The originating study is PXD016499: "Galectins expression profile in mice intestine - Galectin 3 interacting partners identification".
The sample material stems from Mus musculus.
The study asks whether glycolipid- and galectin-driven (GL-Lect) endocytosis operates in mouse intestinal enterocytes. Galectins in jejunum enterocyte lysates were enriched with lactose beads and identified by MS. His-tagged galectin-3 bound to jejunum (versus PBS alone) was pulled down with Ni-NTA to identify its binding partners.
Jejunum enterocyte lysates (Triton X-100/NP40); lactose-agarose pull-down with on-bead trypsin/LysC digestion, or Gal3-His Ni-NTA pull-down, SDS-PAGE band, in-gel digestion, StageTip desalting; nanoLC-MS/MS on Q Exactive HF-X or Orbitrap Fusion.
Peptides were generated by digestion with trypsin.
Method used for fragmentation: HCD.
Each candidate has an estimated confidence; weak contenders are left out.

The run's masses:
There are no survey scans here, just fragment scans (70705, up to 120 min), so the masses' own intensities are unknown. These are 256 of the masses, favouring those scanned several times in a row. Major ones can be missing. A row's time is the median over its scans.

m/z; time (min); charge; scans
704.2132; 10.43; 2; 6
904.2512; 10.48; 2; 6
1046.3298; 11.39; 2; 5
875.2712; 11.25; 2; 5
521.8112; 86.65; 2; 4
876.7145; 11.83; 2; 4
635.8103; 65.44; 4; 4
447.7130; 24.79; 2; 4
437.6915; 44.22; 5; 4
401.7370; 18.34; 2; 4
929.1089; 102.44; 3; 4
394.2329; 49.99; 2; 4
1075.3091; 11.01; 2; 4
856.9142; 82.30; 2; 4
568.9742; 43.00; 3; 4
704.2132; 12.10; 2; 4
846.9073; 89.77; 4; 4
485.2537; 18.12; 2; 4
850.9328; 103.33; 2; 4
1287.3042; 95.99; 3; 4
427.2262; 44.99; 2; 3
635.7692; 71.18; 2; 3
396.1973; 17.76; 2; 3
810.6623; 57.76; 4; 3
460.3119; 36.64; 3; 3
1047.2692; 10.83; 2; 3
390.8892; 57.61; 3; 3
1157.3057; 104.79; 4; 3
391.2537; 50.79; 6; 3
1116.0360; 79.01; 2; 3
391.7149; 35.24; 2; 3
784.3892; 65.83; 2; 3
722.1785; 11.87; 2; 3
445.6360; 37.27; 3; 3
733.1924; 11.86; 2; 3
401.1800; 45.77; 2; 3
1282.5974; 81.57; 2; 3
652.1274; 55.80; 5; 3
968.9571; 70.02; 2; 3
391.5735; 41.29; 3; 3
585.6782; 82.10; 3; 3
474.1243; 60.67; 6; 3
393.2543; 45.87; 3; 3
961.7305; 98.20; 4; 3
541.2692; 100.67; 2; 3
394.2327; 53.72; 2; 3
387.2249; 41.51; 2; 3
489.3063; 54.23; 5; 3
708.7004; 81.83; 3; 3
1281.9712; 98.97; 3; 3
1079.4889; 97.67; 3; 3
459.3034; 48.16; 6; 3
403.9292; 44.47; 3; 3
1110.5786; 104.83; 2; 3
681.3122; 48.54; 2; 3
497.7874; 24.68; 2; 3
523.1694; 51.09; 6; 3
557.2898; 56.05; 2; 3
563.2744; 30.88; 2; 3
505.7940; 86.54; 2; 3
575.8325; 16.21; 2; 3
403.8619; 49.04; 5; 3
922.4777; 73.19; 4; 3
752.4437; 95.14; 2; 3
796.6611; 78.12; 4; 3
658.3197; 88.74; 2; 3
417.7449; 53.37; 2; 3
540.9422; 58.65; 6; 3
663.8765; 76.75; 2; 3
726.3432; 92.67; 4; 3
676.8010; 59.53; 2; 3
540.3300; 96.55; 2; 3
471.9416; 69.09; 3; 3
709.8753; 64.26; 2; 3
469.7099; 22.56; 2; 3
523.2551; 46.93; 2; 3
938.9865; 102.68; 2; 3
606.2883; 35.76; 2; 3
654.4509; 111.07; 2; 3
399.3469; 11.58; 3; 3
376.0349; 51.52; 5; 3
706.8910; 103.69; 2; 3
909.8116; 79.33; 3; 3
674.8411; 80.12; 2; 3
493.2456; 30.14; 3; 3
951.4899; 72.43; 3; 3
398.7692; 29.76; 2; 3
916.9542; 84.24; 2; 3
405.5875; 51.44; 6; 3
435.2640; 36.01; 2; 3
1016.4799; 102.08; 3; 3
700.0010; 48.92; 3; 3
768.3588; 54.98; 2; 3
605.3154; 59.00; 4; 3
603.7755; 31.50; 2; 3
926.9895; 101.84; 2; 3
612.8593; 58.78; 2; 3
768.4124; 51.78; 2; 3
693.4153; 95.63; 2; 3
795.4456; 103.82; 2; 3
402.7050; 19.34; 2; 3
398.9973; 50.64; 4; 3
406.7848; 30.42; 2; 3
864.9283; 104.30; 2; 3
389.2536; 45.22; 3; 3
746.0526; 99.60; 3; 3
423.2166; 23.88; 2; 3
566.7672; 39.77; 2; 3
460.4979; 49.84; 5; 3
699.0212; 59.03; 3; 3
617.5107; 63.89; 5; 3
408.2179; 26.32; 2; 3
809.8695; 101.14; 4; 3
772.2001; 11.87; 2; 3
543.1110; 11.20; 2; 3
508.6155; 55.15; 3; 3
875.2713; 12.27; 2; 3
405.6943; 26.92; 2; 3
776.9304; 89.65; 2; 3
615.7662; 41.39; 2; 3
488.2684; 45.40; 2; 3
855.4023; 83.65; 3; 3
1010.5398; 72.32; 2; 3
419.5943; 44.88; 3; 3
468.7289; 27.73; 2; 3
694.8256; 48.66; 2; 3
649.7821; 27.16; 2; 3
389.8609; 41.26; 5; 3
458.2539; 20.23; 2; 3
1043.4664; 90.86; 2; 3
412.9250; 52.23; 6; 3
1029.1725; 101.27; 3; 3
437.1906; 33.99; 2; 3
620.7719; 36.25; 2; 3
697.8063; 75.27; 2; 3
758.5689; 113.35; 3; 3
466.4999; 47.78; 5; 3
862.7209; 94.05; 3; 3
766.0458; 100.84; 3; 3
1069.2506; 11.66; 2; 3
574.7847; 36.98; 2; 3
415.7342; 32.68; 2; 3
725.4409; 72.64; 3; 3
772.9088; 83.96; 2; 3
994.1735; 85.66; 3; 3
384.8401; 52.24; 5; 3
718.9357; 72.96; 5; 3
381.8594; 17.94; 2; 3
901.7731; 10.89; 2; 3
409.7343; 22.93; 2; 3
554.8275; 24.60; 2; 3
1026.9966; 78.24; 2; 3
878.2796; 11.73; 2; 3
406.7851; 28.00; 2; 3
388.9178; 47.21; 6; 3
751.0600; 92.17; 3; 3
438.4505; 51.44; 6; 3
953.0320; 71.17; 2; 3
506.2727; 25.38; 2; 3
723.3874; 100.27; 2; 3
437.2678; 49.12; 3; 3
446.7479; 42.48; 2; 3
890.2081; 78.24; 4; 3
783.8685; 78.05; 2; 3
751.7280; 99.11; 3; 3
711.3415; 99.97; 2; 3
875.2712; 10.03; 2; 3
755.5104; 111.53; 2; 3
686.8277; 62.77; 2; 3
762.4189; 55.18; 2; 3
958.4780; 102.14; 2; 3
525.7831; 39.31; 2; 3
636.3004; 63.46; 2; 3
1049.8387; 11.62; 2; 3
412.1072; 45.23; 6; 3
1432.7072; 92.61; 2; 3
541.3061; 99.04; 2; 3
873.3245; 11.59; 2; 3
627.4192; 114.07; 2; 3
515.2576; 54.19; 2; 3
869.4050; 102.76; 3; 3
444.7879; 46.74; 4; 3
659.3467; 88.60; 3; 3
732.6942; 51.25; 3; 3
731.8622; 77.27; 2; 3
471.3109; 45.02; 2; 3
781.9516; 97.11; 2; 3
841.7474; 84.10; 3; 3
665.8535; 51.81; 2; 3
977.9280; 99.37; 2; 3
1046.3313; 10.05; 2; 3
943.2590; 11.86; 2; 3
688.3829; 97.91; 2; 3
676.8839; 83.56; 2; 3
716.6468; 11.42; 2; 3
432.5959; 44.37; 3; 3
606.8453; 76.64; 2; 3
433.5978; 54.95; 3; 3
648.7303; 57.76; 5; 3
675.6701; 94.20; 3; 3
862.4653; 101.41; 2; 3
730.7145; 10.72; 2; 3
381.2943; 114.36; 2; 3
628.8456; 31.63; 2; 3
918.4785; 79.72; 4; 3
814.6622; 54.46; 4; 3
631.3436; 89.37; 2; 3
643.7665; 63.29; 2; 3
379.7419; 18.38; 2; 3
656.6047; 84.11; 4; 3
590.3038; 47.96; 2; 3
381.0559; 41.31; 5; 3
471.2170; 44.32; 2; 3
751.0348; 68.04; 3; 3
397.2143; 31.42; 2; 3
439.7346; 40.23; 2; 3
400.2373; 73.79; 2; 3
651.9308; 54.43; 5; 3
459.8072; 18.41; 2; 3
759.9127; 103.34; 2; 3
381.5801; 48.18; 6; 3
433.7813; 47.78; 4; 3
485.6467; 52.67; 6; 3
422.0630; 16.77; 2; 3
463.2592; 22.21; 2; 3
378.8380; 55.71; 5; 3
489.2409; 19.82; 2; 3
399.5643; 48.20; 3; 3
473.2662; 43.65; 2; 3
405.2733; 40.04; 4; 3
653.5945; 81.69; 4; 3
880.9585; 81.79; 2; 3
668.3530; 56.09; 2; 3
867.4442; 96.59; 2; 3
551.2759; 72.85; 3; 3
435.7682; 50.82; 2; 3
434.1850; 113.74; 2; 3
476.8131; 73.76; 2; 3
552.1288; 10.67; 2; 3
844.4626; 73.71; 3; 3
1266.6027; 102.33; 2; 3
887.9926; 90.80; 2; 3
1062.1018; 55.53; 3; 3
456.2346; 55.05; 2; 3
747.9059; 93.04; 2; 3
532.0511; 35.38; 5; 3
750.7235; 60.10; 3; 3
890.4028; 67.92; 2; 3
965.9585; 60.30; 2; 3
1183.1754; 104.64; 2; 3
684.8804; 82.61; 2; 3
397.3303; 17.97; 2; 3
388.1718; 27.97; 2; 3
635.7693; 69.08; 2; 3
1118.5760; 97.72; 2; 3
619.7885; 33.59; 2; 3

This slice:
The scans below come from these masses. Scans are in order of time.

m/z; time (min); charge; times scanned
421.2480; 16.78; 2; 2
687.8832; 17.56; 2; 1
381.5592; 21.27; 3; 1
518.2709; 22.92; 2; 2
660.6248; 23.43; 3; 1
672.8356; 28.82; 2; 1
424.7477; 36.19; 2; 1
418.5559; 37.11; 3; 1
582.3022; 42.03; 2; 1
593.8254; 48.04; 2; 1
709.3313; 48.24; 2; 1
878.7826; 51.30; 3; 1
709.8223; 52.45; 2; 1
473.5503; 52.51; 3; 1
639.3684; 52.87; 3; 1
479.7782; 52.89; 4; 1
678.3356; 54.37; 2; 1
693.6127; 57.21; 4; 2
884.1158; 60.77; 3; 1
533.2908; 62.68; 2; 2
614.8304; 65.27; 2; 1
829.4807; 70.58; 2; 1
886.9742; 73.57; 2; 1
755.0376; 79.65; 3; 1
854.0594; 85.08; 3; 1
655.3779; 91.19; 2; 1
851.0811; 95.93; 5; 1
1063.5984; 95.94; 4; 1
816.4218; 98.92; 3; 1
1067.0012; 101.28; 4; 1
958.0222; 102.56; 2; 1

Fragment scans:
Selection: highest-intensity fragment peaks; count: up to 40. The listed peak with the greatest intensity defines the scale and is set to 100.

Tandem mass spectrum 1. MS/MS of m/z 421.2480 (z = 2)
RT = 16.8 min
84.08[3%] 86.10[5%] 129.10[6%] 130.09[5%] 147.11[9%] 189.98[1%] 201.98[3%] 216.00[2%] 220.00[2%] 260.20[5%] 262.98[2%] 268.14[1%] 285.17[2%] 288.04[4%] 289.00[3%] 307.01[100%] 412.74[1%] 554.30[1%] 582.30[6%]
Ranking: no peptide assigned

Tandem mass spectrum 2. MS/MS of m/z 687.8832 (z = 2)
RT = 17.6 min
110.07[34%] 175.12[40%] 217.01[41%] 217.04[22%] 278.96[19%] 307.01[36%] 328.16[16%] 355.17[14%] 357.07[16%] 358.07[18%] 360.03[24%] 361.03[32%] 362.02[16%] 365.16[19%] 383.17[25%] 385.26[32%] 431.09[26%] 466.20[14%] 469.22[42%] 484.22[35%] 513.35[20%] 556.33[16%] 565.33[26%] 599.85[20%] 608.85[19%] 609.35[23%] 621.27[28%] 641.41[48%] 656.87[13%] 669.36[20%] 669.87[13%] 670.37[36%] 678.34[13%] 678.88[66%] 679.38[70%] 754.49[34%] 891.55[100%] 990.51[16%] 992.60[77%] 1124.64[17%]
Ranking:
#1 SASHTHIQKPLR (confidence 99%)
Annotated peaks:
immonium H	110.07
y1+	175.12
a4+	355.17
b4-H2O+	365.16
b4+	383.17
y3+	385.26
b5-H2O+	466.20
b5+	484.22
y4+	513.35
y9-H2O++	556.33
y9++	565.33
y10-H2O++	599.85
y10++	608.85
y10++ 13C	609.35
b6+	621.27
y5+	641.41
prec-H2O++	678.88
prec-NH3++	679.38
y6+	754.49
y7+	891.55
b9+	990.51
y8+	992.60

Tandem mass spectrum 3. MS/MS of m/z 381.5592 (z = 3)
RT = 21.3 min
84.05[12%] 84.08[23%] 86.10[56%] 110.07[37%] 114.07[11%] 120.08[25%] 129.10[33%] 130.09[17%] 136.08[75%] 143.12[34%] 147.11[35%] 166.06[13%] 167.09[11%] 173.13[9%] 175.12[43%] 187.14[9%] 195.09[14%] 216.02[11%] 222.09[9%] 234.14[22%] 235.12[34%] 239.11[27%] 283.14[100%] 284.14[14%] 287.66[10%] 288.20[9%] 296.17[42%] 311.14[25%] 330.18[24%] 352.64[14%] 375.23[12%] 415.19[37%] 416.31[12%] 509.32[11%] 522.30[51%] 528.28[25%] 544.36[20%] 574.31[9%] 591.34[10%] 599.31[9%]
Ranking:
#1 REELAQIRK (confidence 95%)
Annotated peaks:
immonium E-H2O	84.05
immonium K-NH3	84.08
immonium L/I	86.10
y1-H2O+	129.10
y1-NH3+	130.09
y1+	147.11
b3+	415.19
b4+	528.28
y4+	544.36
b5+	599.31

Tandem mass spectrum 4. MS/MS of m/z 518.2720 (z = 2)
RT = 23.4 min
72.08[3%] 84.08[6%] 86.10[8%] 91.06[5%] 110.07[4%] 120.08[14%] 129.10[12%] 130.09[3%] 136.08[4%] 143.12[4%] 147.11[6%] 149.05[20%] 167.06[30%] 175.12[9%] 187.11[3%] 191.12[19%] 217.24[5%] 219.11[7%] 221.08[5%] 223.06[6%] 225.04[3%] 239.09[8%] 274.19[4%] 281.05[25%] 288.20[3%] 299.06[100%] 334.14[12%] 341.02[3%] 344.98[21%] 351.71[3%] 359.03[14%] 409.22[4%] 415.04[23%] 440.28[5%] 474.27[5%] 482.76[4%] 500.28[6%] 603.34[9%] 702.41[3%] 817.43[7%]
Ranking:
#1 AFDVYHRK (confidence 99%)
Annotated peaks:
immonium V	72.08
immonium K-NH3	84.08
immonium H	110.07
immonium F	120.08
y1-H2O+	129.10
y1-NH3+	130.09
immonium Y	136.08
y1+	147.11
a2+	191.12
b2+	219.11
b3+	334.14
y5++	351.71
y6++	409.22
y3+	440.28
y7++	482.76
y4+	603.34
y5+	702.41
y6+	817.43

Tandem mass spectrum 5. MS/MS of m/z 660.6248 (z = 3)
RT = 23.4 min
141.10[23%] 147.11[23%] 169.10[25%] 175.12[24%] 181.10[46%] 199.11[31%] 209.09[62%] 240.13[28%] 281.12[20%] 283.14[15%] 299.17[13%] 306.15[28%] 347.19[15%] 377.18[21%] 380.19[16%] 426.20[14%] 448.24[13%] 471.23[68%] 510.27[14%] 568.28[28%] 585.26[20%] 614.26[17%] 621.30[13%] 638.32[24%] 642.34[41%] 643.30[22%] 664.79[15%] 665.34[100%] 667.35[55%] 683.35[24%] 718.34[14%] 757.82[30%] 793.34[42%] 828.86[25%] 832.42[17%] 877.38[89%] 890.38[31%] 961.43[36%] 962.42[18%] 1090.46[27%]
Ranking:
#1 EPPAAADTHEAGDQNEAEK (confidence 99%)
Annotated peaks:
int PA-CO	141.10
y1+	147.11
int PA	169.10
a2+	199.11
b2-H2O+	209.09
int PAA	240.13
b3-H2O+	306.15
y3+	347.19
b4-H2O+	377.18
y17+++	585.26
y11++	614.26
y12++	664.79
y6+	718.34
y14++	757.82
y15++	793.34
y16++	828.86
y17++	877.38
y8+	890.38
y9+	961.43
b11+	1090.46

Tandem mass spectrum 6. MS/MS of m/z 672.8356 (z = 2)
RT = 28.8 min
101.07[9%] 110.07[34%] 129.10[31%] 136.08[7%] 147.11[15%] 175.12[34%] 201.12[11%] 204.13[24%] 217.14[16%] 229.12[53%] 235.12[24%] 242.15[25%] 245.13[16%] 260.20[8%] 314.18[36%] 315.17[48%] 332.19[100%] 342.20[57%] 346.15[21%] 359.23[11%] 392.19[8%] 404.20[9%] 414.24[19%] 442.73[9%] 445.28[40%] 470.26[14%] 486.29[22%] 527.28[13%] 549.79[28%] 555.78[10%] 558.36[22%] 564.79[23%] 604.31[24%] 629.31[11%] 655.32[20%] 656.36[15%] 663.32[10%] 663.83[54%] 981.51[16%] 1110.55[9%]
Ranking:
#1 HPEGPDSSILHR (confidence 90%)
Annotated peaks:
immonium H	110.07
y1+	175.12
b2+	235.12
b3-H2O+	346.15
y10++	555.78
y11++	604.31
prec-H2O++	663.83
y9+	981.51
y10+	1110.55

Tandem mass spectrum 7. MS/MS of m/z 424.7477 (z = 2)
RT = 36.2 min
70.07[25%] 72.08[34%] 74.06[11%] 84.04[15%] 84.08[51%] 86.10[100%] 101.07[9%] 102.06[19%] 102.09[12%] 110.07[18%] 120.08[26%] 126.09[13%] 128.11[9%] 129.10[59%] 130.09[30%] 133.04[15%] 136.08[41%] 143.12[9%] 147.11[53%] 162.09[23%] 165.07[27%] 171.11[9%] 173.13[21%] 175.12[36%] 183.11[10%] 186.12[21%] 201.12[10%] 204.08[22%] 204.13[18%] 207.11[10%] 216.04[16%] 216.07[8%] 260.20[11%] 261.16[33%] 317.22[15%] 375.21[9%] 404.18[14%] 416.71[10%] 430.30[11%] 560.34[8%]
Ranking:
#1 (+26.02)-VYDLGKK (confidence 85%)
Annotated peaks:
immonium V	72.08
immonium K-NH3	84.08
immonium L/I	86.10
b1+	126.09
y1-H2O+	129.10
y1-NH3+	130.09
immonium Y	136.08
y1+	147.11
a2+	261.16
b3+	404.18
y5+	560.34

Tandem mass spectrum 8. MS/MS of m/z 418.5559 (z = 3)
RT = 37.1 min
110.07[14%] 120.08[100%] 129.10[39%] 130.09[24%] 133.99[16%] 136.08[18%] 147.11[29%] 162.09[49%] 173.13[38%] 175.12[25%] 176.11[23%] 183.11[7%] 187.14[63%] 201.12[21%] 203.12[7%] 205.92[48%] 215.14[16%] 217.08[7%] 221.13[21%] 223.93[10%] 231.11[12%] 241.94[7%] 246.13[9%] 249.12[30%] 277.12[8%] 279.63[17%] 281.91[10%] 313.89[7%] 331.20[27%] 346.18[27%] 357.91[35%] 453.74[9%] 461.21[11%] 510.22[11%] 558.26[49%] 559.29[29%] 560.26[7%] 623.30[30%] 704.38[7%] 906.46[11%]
Ranking:
#1 FTVTTGHYTVK (confidence 90%)
Annotated peaks:
immonium H	110.07
immonium F	120.08
y1-H2O+	129.10
y1-NH3+	130.09
immonium Y	136.08
y1+	147.11
a2+	221.13
b2-H2O+	231.11
b2+	249.12
y8++	453.74
y6+	704.38
y8+	906.46

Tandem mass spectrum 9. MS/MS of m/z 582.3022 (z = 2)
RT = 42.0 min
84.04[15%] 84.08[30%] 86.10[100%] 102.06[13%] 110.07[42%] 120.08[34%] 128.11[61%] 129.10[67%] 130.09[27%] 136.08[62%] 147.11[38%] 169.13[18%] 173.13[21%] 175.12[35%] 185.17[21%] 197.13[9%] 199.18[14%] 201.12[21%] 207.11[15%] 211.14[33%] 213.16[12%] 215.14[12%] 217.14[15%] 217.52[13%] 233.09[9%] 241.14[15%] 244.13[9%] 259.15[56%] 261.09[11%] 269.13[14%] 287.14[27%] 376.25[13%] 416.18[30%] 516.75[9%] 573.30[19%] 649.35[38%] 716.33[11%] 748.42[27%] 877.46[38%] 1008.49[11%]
Ranking:
#1 (+42.01)-LMEVSADKTK (confidence 80%)
Annotated peaks:
immonium E-H2O	84.04
immonium K-NH3	84.08
immonium L/I	86.10
immonium E	102.06
a1+	128.11
y1-H2O+	129.10
y1-NH3+	130.09
y1+	147.11
int ME-CO	233.09
int DK	244.13
a2+	259.15
int ME	261.09
b2-H2O+	269.13
b2+	287.14
y3+	376.25
b3+	416.18
prec-H2O++	573.30
y6+	649.35
y7+	748.42
y8+	877.46
y9+	1008.49

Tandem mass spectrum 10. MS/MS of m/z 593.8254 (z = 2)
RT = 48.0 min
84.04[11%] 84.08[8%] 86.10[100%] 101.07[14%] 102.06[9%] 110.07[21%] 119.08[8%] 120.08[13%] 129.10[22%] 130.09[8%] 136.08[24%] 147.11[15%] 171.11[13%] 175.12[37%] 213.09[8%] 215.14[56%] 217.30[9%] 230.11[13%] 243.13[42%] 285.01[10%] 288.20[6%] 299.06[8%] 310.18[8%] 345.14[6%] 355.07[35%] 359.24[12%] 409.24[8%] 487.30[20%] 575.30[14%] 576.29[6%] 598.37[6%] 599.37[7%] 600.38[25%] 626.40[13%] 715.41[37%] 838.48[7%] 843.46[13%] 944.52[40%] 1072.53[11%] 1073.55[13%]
Ranking:
#1 IETQDIQALR (confidence 99%)
Annotated peaks:
immonium E-H2O	84.04
immonium L/I	86.10
immonium Q	101.07
immonium E	102.06
y1+	175.12
a2+	215.14
int TQ	230.11
b2+	243.13
y2+	288.20
int TQD	345.14
y3+	359.24
y4+	487.30
y5+	600.38
y6+	715.41
y7+	843.46
y8+	944.52
y9+	1073.55

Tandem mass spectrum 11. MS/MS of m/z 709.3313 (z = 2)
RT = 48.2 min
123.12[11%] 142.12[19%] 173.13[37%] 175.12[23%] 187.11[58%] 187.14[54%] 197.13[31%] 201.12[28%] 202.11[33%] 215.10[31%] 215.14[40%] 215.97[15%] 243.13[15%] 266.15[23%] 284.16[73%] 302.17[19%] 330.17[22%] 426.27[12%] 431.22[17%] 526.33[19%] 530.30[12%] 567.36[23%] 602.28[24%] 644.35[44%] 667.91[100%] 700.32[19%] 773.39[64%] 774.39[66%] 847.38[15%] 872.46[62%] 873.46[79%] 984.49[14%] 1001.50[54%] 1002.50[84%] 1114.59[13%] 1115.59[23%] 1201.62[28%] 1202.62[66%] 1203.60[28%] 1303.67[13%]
Ranking:
#1 DVAGDIFHQQC(+57.02)K (confidence 90%)
Annotated peaks:
a2+	187.11
b2+	215.10
y10++	602.28
y5+	700.32
y6+	847.38

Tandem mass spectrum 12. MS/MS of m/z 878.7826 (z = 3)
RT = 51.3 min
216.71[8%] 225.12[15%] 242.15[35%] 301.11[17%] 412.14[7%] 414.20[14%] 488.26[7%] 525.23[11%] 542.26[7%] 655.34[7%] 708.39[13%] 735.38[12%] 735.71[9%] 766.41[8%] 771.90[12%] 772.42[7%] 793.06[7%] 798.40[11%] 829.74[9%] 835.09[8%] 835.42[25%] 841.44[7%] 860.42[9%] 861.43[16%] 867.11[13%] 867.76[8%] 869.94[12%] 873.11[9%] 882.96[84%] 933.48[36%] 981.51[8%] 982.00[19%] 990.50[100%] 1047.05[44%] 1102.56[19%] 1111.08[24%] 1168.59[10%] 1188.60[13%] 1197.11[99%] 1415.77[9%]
Ranking:
#1 LQGDQINTPHDVLVEYQQRPQR (confidence 90%)
Annotated peaks:
b2-NH3+	225.12
b2+	242.15
int QGD	301.11
b4+	414.20
y7++	488.26
b5-NH3+	525.23
b5+	542.26
b6+	655.34
y11++	708.39
y20+++	798.40
prec-NH3+++	873.11
y14++	882.96
y15++	933.48
y16-NH3++	982.00
y16++	990.50
y17++	1047.05
y18-NH3++	1102.56
y18++	1111.08
y19++	1168.59
y20-NH3++	1188.60
y20++	1197.11
y11+	1415.77

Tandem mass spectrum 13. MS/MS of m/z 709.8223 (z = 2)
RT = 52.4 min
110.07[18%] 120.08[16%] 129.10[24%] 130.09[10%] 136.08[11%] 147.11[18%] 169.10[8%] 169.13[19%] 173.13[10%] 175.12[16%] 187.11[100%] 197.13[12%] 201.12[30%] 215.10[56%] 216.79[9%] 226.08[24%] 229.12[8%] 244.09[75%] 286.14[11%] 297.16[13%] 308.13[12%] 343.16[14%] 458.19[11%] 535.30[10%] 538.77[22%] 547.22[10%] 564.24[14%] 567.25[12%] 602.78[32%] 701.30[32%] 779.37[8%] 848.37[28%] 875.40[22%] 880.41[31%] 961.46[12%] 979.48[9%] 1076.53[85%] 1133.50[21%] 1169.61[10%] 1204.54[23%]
Against scan 11, this peptide measures about 0.98 Da heavier. Recurring here: scan 11's b2+. Moved by the same mass, divided by the ion's charge: scan 11's y5+ to 701.30, y6+ to 848.37, y10++ to 602.78.
Ranking:
#1 DVAGDIFHQQ(+0.98)C(+57.02)K (confidence 60%)
#2 DVAGDIFHQ(+0.98)QC(+57.02)K (confidence 35%)
Annotated peaks for the leading candidate:
immonium H	110.07
immonium F	120.08
y1-H2O+	129.10
y1-NH3+	130.09
y1+	147.11
a2+	187.11
int DI-CO	201.12
b2+	215.10
int DI	229.12
int AGD	244.09
b3+	286.14
b4+	343.16
b5+	458.19
y4-NH3+	547.22
y4+	564.24
y9++	567.25
y10++	602.78
y5+	701.30
y6+	848.37
y7+	961.46
y9+	1133.50
y10+	1204.54

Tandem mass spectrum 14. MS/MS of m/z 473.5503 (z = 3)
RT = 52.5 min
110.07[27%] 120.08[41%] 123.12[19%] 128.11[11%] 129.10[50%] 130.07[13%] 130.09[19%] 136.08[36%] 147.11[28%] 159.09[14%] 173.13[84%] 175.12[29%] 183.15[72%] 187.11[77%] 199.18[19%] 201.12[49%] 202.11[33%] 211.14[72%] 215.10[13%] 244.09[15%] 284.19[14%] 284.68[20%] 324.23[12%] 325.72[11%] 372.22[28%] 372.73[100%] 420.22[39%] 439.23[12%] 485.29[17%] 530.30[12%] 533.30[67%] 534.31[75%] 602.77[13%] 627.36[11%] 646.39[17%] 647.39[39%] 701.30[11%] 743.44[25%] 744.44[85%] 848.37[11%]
Ranking:
#1 DVAGDIFHQ(+0.98)QC(+57.02)K (confidence 40%)
#2 DVAGDIFHQQ(+0.98)C(+57.02)K (confidence 35%)
Annotated peaks for the leading candidate:
immonium H	110.07
immonium F	120.08
y1-H2O+	129.10
y1-NH3+	130.09
y1+	147.11
a2+	187.11
b2+	215.10
y10++	602.77
y5+	701.30
y6+	848.37

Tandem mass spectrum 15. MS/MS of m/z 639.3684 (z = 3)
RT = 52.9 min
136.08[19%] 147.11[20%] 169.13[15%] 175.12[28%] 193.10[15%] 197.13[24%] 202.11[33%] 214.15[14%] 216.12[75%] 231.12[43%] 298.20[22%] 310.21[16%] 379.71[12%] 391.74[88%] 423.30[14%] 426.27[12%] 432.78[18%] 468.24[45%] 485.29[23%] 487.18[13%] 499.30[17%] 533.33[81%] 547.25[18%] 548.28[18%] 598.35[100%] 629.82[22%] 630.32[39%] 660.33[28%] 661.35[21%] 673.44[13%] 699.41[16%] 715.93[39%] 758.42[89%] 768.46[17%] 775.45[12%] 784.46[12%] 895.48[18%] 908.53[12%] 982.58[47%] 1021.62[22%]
Ranking:
#1 GYKHPVLLLHPLGGWTK (confidence 90%)
Annotated peaks:
immonium Y	136.08
y1+	147.11
a2+	193.10
int PVL	310.21
y7++	379.71
int PVLL	423.30
b4-H2O+	468.24
y5+	548.28
int PVLLLH	673.44
y13++	715.93
y7+	758.42
y14-H2O++	775.45
y14++	784.46
y8+	895.48
b8+	908.53
b9+	1021.62

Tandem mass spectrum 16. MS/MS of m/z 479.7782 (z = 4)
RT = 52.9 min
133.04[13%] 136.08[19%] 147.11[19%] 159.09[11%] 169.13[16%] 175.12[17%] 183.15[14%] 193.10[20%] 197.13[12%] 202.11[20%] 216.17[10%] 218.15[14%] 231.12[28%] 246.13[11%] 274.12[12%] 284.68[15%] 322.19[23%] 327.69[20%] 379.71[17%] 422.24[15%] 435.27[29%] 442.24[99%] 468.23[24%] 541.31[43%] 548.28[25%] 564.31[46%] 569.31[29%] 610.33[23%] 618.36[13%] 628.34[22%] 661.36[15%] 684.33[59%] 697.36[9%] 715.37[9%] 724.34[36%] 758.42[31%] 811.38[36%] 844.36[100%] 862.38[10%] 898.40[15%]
Same neutral mass as scan 15, at another charge and at about the same time. Shared peaks include scan 15's y1+, y5+, y7+ and y7++.
Ranking:
#1 GYKHPVLLLHPLGGWTK (confidence 90%)
Annotated peaks:
immonium Y	136.08
y1+	147.11
immonium W	159.09
a2+	193.10
y7++	379.71
b4-H2O+	468.23
y5+	548.28
y6+	661.36
y7+	758.42
Likely also present: RGLDVSSC(+57.02)EIFR [z=3] - y1+ 175.12, y2+ 322.19, y3+ 435.27, b4+ 442.24, b5+ 541.31, y4+ 564.31, b6+ 628.34, b7+ 715.37, y5+ 724.34, y6+ 811.38, y7+ 898.40

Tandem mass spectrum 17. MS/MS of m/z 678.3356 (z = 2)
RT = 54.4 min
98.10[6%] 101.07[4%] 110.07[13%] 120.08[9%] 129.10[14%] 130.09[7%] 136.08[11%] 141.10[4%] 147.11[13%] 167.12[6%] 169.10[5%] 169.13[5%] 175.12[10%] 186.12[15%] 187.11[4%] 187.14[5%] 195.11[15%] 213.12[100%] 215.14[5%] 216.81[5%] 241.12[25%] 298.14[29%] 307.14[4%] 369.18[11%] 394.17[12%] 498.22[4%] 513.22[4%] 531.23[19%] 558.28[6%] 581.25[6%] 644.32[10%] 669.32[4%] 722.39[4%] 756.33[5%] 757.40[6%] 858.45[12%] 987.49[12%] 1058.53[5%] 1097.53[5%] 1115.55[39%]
Ranking:
#1 (+26.02)-DVGAETLLHSC(+57.02)K (confidence 85%)
Annotated peaks:
immonium H	110.07
y1-H2O+	129.10
y1-NH3+	130.09
y1+	147.11
int TL-CO	187.14
a2+	213.12
int TL	215.14
b2+	241.12
b3+	298.14
y2+	307.14
b4+	369.18
y3+	394.17
b5+	498.22
y4-H2O+	513.22
y4+	531.23
y10++	558.28
b6-H2O+	581.25
y5+	644.32
y6+	757.40
y7+	858.45
y8+	987.49
y9+	1058.53
y10-H2O+	1097.53
y10+	1115.55

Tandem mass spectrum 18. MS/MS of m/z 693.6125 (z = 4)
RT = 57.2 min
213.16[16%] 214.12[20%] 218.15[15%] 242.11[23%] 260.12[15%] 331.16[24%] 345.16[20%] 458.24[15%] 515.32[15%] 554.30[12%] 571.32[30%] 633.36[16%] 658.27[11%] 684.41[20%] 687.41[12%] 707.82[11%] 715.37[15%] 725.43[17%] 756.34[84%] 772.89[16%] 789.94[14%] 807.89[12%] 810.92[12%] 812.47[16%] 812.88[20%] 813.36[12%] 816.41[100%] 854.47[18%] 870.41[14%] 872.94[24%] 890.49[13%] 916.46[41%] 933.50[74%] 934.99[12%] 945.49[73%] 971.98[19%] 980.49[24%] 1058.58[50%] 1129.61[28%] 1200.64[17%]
Ranking:
#1 M(+15.99)GDSASKVISAEEALPGRTEPIPVTAK via the M+1 peak (confidence 90%)
Annotated peaks:
y2+	218.15
y5+	515.32
y12++	633.36
y14++	725.43
y15++	789.94
y16++	854.47
y18++	933.50

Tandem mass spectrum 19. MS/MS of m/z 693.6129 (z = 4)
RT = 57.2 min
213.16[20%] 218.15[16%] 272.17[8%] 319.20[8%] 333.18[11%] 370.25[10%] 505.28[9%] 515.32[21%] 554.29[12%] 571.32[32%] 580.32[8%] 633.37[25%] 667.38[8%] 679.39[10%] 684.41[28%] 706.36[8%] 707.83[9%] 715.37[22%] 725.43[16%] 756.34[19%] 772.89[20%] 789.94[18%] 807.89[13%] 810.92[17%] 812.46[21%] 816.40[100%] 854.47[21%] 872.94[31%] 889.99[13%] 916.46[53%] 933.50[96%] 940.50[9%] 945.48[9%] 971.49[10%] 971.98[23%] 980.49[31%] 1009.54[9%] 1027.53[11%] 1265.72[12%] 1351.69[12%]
Ranking:
#1 M(+15.99)GDSASKVISAEEALPGRTEPIPVTAK via the M+1 peak (confidence 90%)
Annotated peaks:
y2+	218.15
y3+	319.20
y5+	515.32
y12++	633.37
y14++	725.43
y15++	789.94
y16++	854.47
y17++	889.99
y18++	933.50
y12+	1265.72

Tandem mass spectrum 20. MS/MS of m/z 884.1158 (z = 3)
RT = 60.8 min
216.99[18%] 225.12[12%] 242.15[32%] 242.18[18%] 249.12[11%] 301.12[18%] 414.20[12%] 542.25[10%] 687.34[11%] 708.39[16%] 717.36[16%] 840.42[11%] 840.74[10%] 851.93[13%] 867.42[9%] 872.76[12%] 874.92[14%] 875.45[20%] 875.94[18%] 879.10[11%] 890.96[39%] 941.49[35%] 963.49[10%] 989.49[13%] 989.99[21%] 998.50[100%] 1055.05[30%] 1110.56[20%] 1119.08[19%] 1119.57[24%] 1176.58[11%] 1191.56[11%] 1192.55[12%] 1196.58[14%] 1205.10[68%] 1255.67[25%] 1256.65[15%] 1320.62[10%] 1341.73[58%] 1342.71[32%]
Ranking:
#1 LQGDQINTPH(+15.99)DVLVEYQQRPQR (confidence 35%)
Annotated peaks:
b2-NH3+	225.12
b2+	242.15
int QGD	301.12
b4+	414.20
b5+	542.25
y11++	708.39
y14++	890.96
y15++	941.49
y16-H2O++	989.49
y16-NH3++	989.99
y16++	998.50
y17++	1055.05
y18-NH3++	1110.56
y18++	1119.08
y19++	1176.58
y20-NH3++	1196.58
y20++	1205.10

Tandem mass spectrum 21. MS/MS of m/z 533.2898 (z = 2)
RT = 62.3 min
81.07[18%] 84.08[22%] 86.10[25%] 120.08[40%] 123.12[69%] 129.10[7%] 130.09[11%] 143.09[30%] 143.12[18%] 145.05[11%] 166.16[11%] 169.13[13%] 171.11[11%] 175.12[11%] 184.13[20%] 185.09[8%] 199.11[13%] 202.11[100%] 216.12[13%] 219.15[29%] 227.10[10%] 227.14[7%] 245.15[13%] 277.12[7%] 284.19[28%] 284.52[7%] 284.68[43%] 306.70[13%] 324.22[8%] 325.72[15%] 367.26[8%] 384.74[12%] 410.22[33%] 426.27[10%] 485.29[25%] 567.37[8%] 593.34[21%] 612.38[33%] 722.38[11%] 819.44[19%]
Ranking:
#1 FVPEGFTIR (confidence 99%)
Annotated peaks:
immonium L/I	86.10
immonium F	120.08
y1+	175.12
a2+	219.15
y7++	410.22
y5+	593.34
y6+	722.38
y7+	819.44

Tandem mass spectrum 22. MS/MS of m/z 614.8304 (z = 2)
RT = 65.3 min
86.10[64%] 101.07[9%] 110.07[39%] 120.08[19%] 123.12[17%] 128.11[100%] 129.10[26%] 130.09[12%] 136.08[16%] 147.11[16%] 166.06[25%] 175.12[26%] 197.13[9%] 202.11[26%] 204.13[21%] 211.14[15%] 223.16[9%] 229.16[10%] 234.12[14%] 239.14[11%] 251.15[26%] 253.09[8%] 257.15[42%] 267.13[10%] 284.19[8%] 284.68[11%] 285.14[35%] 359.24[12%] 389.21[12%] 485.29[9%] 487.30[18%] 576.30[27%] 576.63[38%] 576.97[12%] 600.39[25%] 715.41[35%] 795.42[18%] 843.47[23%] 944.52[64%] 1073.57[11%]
Against scan 10, the neutral mass is about 42.01 Da heavier. The peaks in common include scan 10's y1+, y3+, y4+, y5+, y6+, y7+, y8+ and y9+. Moved by the same mass: that scan's b2+ to 285.14.
Ranking:
#1 (+42.01)-IETQDIQALR (confidence 75%)
Annotated peaks:
immonium L/I	86.10
immonium Q	101.07
a1+	128.11
y1+	175.12
a2+	257.15
b2-H2O+	267.13
b2+	285.14
y3+	359.24
y4+	487.30
y5+	600.39
y6+	715.41
y7+	843.47
y8+	944.52
y9+	1073.57

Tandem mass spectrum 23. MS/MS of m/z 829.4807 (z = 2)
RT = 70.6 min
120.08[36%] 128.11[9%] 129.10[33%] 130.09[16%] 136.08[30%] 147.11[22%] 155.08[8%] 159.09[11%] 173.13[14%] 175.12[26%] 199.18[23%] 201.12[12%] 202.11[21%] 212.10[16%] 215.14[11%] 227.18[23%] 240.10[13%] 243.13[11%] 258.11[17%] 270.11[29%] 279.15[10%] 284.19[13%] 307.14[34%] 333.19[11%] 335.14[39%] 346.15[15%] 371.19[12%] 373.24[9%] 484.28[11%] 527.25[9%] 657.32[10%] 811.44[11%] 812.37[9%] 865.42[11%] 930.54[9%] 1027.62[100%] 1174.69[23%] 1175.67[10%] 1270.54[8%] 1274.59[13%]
Ranking:
#1 ILEQFPGGSIDLLKK (confidence 90%)
Annotated peaks:
immonium F	120.08
y1-H2O+	129.10
y1-NH3+	130.09
y1+	147.11
a2+	199.18
int PGG	212.10
b2+	227.18
int LEQ	371.19
b4+	484.28
int PGGSID	527.25
y10+	1027.62
y11+	1174.69

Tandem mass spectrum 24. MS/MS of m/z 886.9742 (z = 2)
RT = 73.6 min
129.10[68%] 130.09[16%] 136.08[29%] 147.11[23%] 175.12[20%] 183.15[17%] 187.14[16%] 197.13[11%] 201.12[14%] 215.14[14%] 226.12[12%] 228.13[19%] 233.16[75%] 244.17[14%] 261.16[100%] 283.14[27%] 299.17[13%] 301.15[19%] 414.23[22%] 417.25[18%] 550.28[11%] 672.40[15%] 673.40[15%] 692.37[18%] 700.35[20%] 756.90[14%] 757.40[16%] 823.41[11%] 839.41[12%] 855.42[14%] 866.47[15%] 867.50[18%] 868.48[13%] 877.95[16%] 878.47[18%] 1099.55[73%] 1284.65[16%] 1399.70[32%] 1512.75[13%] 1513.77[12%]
Ranking:
#1 FLIN(+0.98)GKPFYFQGVNK (confidence 99%)
Annotated peaks:
y1-H2O+	129.10
y1-NH3+	130.09
immonium Y	136.08
y1+	147.11
a2+	233.16
b2+	261.16
int N(+0.98)GK	301.15
int IN(+0.98)GK	414.23
y4+	417.25
y9++	550.28
y6+	692.37
y12++	700.35
b13++	756.90
b13++ 13C	757.40
y9+	1099.55
y11+	1284.65
y12+	1399.70

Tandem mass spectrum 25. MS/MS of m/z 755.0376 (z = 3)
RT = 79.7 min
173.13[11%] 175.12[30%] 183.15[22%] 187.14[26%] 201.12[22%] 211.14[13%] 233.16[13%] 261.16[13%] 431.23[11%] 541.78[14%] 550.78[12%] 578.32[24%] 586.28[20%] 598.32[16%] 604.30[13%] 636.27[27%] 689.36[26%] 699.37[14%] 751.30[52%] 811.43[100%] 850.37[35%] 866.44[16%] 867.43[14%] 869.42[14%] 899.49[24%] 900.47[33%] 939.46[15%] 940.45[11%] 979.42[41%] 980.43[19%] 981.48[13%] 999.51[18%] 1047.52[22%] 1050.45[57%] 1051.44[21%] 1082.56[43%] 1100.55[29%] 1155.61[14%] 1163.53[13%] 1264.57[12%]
Ranking:
#1 (+26.02)-KEFPGLSDVTIAEVDC(+57.02)TAER (confidence 35%)
Annotated peaks:
int LS-CO	173.13
y1+	175.12
int LS	201.12
b3+	431.23
b10-H2O++	541.78
b10++	550.78
b11-H2O++	598.32
y5+	636.27
y6+	751.30
y7+	850.37
y8+	979.42
b9+	999.51
y9+	1050.45
b10-H2O+	1082.56
b10+	1100.55
y10+	1163.53
y11+	1264.57

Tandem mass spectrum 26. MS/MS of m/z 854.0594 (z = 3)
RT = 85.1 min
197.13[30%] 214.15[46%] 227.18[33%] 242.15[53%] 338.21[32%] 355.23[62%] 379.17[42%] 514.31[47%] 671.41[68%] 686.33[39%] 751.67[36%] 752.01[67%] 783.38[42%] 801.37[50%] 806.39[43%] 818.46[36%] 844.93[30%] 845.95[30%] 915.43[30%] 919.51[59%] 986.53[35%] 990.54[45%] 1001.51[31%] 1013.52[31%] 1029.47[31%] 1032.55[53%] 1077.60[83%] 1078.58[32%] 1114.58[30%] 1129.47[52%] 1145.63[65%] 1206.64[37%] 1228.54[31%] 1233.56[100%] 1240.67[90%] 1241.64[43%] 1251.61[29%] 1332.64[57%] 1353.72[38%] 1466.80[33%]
Ranking:
#1 (+42.01)-AQHFSLGAC(+57.02)DVVGFDLDHTLC(+57.02)R (confidence 90%)
Annotated peaks:
int LGA	242.15
b3+	379.17
y5+	686.33
b7+	783.38
y6+	801.37
y8+	1029.47
b10+	1129.47
b11+	1228.54
y10+	1233.56
y11+	1332.64

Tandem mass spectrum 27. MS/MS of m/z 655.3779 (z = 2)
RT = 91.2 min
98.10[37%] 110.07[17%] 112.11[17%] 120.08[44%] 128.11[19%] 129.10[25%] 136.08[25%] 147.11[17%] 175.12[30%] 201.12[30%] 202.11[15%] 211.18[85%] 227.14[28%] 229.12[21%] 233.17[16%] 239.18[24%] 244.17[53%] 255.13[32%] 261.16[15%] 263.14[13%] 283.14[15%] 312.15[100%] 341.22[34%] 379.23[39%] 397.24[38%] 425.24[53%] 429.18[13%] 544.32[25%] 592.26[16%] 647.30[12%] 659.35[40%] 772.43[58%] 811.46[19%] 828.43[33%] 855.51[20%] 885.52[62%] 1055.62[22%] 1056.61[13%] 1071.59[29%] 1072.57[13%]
Ranking:
#1 (+26.02)-IDGLLIDQIQR (confidence 85%)
Annotated peaks:
a1+	112.11
y1+	175.12
a2+	227.14
b2+	255.13
b3+	312.15
a4+	397.24
b4+	425.24
y4+	544.32
y5+	659.35
y6+	772.43
y7+	885.52
y9+	1055.62

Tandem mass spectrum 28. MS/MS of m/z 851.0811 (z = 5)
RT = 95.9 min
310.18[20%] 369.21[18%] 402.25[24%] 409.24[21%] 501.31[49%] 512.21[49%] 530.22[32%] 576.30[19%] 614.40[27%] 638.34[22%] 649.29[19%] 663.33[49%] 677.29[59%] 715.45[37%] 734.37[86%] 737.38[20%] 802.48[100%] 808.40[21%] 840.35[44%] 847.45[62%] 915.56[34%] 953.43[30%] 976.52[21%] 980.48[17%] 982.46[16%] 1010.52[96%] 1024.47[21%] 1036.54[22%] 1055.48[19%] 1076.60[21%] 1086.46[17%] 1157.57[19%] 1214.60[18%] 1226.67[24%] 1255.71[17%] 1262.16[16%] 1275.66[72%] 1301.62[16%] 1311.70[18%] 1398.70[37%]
Ranking:
#1 ISSVQSIVPALEIANAHRKPLVIIAEDVDGEALSTLVLNR (confidence 60%)
Annotated peaks:
b4-H2O+	369.21
y3+	402.25
y4+	501.31
y5+	614.40
y6+	715.45
y7+	802.48
y8+	915.56

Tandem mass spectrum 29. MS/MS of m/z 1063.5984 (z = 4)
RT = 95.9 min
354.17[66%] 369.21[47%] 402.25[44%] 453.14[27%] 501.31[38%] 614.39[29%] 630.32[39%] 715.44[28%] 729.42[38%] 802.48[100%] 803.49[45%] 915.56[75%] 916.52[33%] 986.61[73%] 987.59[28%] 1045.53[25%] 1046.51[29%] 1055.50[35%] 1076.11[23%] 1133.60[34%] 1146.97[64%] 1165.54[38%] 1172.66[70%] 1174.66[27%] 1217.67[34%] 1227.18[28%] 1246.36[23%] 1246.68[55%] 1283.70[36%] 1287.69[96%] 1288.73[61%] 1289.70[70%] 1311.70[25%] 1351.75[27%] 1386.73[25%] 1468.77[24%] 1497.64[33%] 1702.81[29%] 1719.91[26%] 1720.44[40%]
Ranking:
#1 ISSVQSIVPALEIANAHRKPLVIIAEDVDGEALSTLVLNR (confidence 90%)
Annotated peaks:
b4-H2O+	369.21
y3+	402.25
y4+	501.31
y5+	614.39
y6+	715.44
y7+	802.48
y8+	915.56
y9+	986.61
y11+	1172.66
y22-NH3++	1174.66
y35+++	1246.36
y12+	1287.69

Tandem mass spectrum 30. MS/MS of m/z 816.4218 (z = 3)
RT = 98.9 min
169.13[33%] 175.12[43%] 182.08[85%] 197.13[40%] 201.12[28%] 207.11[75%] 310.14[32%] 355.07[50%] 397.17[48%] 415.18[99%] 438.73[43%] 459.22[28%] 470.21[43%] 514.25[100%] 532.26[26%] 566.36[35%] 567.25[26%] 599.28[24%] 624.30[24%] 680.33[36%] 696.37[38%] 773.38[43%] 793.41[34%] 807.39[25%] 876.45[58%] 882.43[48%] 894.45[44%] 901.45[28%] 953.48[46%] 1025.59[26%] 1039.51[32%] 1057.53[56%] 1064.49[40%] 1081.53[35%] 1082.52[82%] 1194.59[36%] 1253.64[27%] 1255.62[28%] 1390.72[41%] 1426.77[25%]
Ranking:
#1 HDGTVGLLTYPVLQAADILC(+57.02)YK (confidence 90%)
Annotated peaks:
b9-H2O++	438.73
y3+	470.21
y9-H2O++	532.26
b6+	567.25
b7+	680.33
y5+	696.37
b8+	793.41
b17++	876.45
y7+	882.43
b9+	894.45
y8+	953.48
b10-H2O+	1039.51
b10+	1057.53
y9-NH3+	1064.49
y9+	1081.53
y10+	1194.59
b12+	1253.64
y12+	1390.72

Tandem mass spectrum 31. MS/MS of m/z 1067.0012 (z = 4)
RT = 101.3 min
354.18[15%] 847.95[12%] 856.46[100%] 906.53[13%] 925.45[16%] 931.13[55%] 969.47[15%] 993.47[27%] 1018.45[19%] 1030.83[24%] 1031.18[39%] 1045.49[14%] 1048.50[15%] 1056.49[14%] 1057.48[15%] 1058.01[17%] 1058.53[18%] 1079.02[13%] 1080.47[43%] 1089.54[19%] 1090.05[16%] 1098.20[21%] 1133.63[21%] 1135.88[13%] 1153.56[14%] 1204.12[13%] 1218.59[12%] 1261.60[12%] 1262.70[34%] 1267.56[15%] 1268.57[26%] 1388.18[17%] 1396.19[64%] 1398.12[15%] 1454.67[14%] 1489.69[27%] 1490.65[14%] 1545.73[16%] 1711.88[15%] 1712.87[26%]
Ranking:
#1 GYFDEDMNSILADPGDDTKGFFDPNTHENLTYLQLLR via the M+3 peak (confidence 60%)
Annotated peaks:
y14-NH3++	847.95
y14++	856.46
y7+	906.53
y24+++	931.13
y25+++	969.47
y27+++	1030.83
y18++	1089.54
y20++	1204.12
y10+	1262.70
y24++	1396.19
y27++	1545.73
y14+	1711.88
y14+ 13C	1712.87

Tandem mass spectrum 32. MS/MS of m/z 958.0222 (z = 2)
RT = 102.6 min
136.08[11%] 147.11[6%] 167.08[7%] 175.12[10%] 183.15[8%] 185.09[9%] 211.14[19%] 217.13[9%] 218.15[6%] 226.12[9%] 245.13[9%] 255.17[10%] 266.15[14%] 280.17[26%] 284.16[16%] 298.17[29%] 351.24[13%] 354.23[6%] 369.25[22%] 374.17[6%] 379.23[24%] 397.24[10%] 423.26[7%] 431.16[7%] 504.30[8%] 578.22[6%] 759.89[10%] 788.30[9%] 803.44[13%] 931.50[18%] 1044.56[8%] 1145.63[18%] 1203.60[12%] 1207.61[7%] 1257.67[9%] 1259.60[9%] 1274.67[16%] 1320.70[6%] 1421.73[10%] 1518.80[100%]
Ranking:
#1 LPSVPFETIQALDVVMR (confidence 99%)
Annotated peaks:
int PS-H2O	167.08
y1+	175.12
a2+	183.15
int PS	185.09
b2+	211.14
int PF-CO	217.13
int PF	245.13
int PSV-H2O	266.15
b3-H2O+	280.17
int PSV	284.16
b3+	298.17
a4+	369.25
int PFE	374.17
b4-H2O+	379.23
b4+	397.24
y4+	504.30
y13++	759.89
y7+	803.44
y8+	931.50
y10+	1145.63
y11+	1274.67
y12+	1421.73
y13+	1518.80

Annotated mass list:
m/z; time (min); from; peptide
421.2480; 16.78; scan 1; unknown
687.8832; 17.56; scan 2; SASHTHIQKPLR
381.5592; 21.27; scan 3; REELAQIRK
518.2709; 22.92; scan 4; AFDVYHRK
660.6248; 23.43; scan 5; EPPAAADTHEAGDQNEAEK
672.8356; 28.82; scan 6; HPEGPDSSILHR
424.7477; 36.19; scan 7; (+26.02)-VYDLGKK
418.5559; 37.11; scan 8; FTVTTGHYTVK
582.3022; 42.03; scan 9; (+42.01)-LMEVSADKTK (uncertain)
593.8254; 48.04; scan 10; IETQDIQALR
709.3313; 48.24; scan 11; DVAGDIFHQQC(+57.02)K
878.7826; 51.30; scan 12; LQGDQINTPHDVLVEYQQRPQR
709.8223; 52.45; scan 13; DVAGDIFHQQ(+0.98)C(+57.02)K (site uncertain)
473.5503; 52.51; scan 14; DVAGDIFHQ(+0.98)QC(+57.02)K (only a guess)
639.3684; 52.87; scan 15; GYKHPVLLLHPLGGWTK
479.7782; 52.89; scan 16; GYKHPVLLLHPLGGWTK
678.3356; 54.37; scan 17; (+26.02)-DVGAETLLHSC(+57.02)K
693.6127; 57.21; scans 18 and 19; M(+15.99)GDSASKVISAEEALPGRTEPIPVTAK via the M+1 peak
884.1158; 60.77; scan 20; LQGDQINTPH(+15.99)DVLVEYQQRPQR (only a guess)
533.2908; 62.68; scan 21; FVPEGFTIR
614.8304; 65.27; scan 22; (+42.01)-IETQDIQALR (uncertain)
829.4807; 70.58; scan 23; ILEQFPGGSIDLLKK
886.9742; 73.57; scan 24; FLIN(+0.98)GKPFYFQGVNK
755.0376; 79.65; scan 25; (+26.02)-KEFPGLSDVTIAEVDC(+57.02)TAER (only a guess)
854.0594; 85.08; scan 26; (+42.01)-AQHFSLGAC(+57.02)DVVGFDLDHTLC(+57.02)R
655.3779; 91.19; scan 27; (+26.02)-IDGLLIDQIQR
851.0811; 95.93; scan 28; ISSVQSIVPALEIANAHRKPLVIIAEDVDGEALSTLVLNR (uncertain)
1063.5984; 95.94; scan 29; ISSVQSIVPALEIANAHRKPLVIIAEDVDGEALSTLVLNR
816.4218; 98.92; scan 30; HDGTVGLLTYPVLQAADILC(+57.02)YK
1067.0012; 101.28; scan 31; GYFDEDMNSILADPGDDTKGFFDPNTHENLTYLQLLR via the M+3 peak (uncertain)
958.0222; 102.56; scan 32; LPSVPFETIQALDVVMR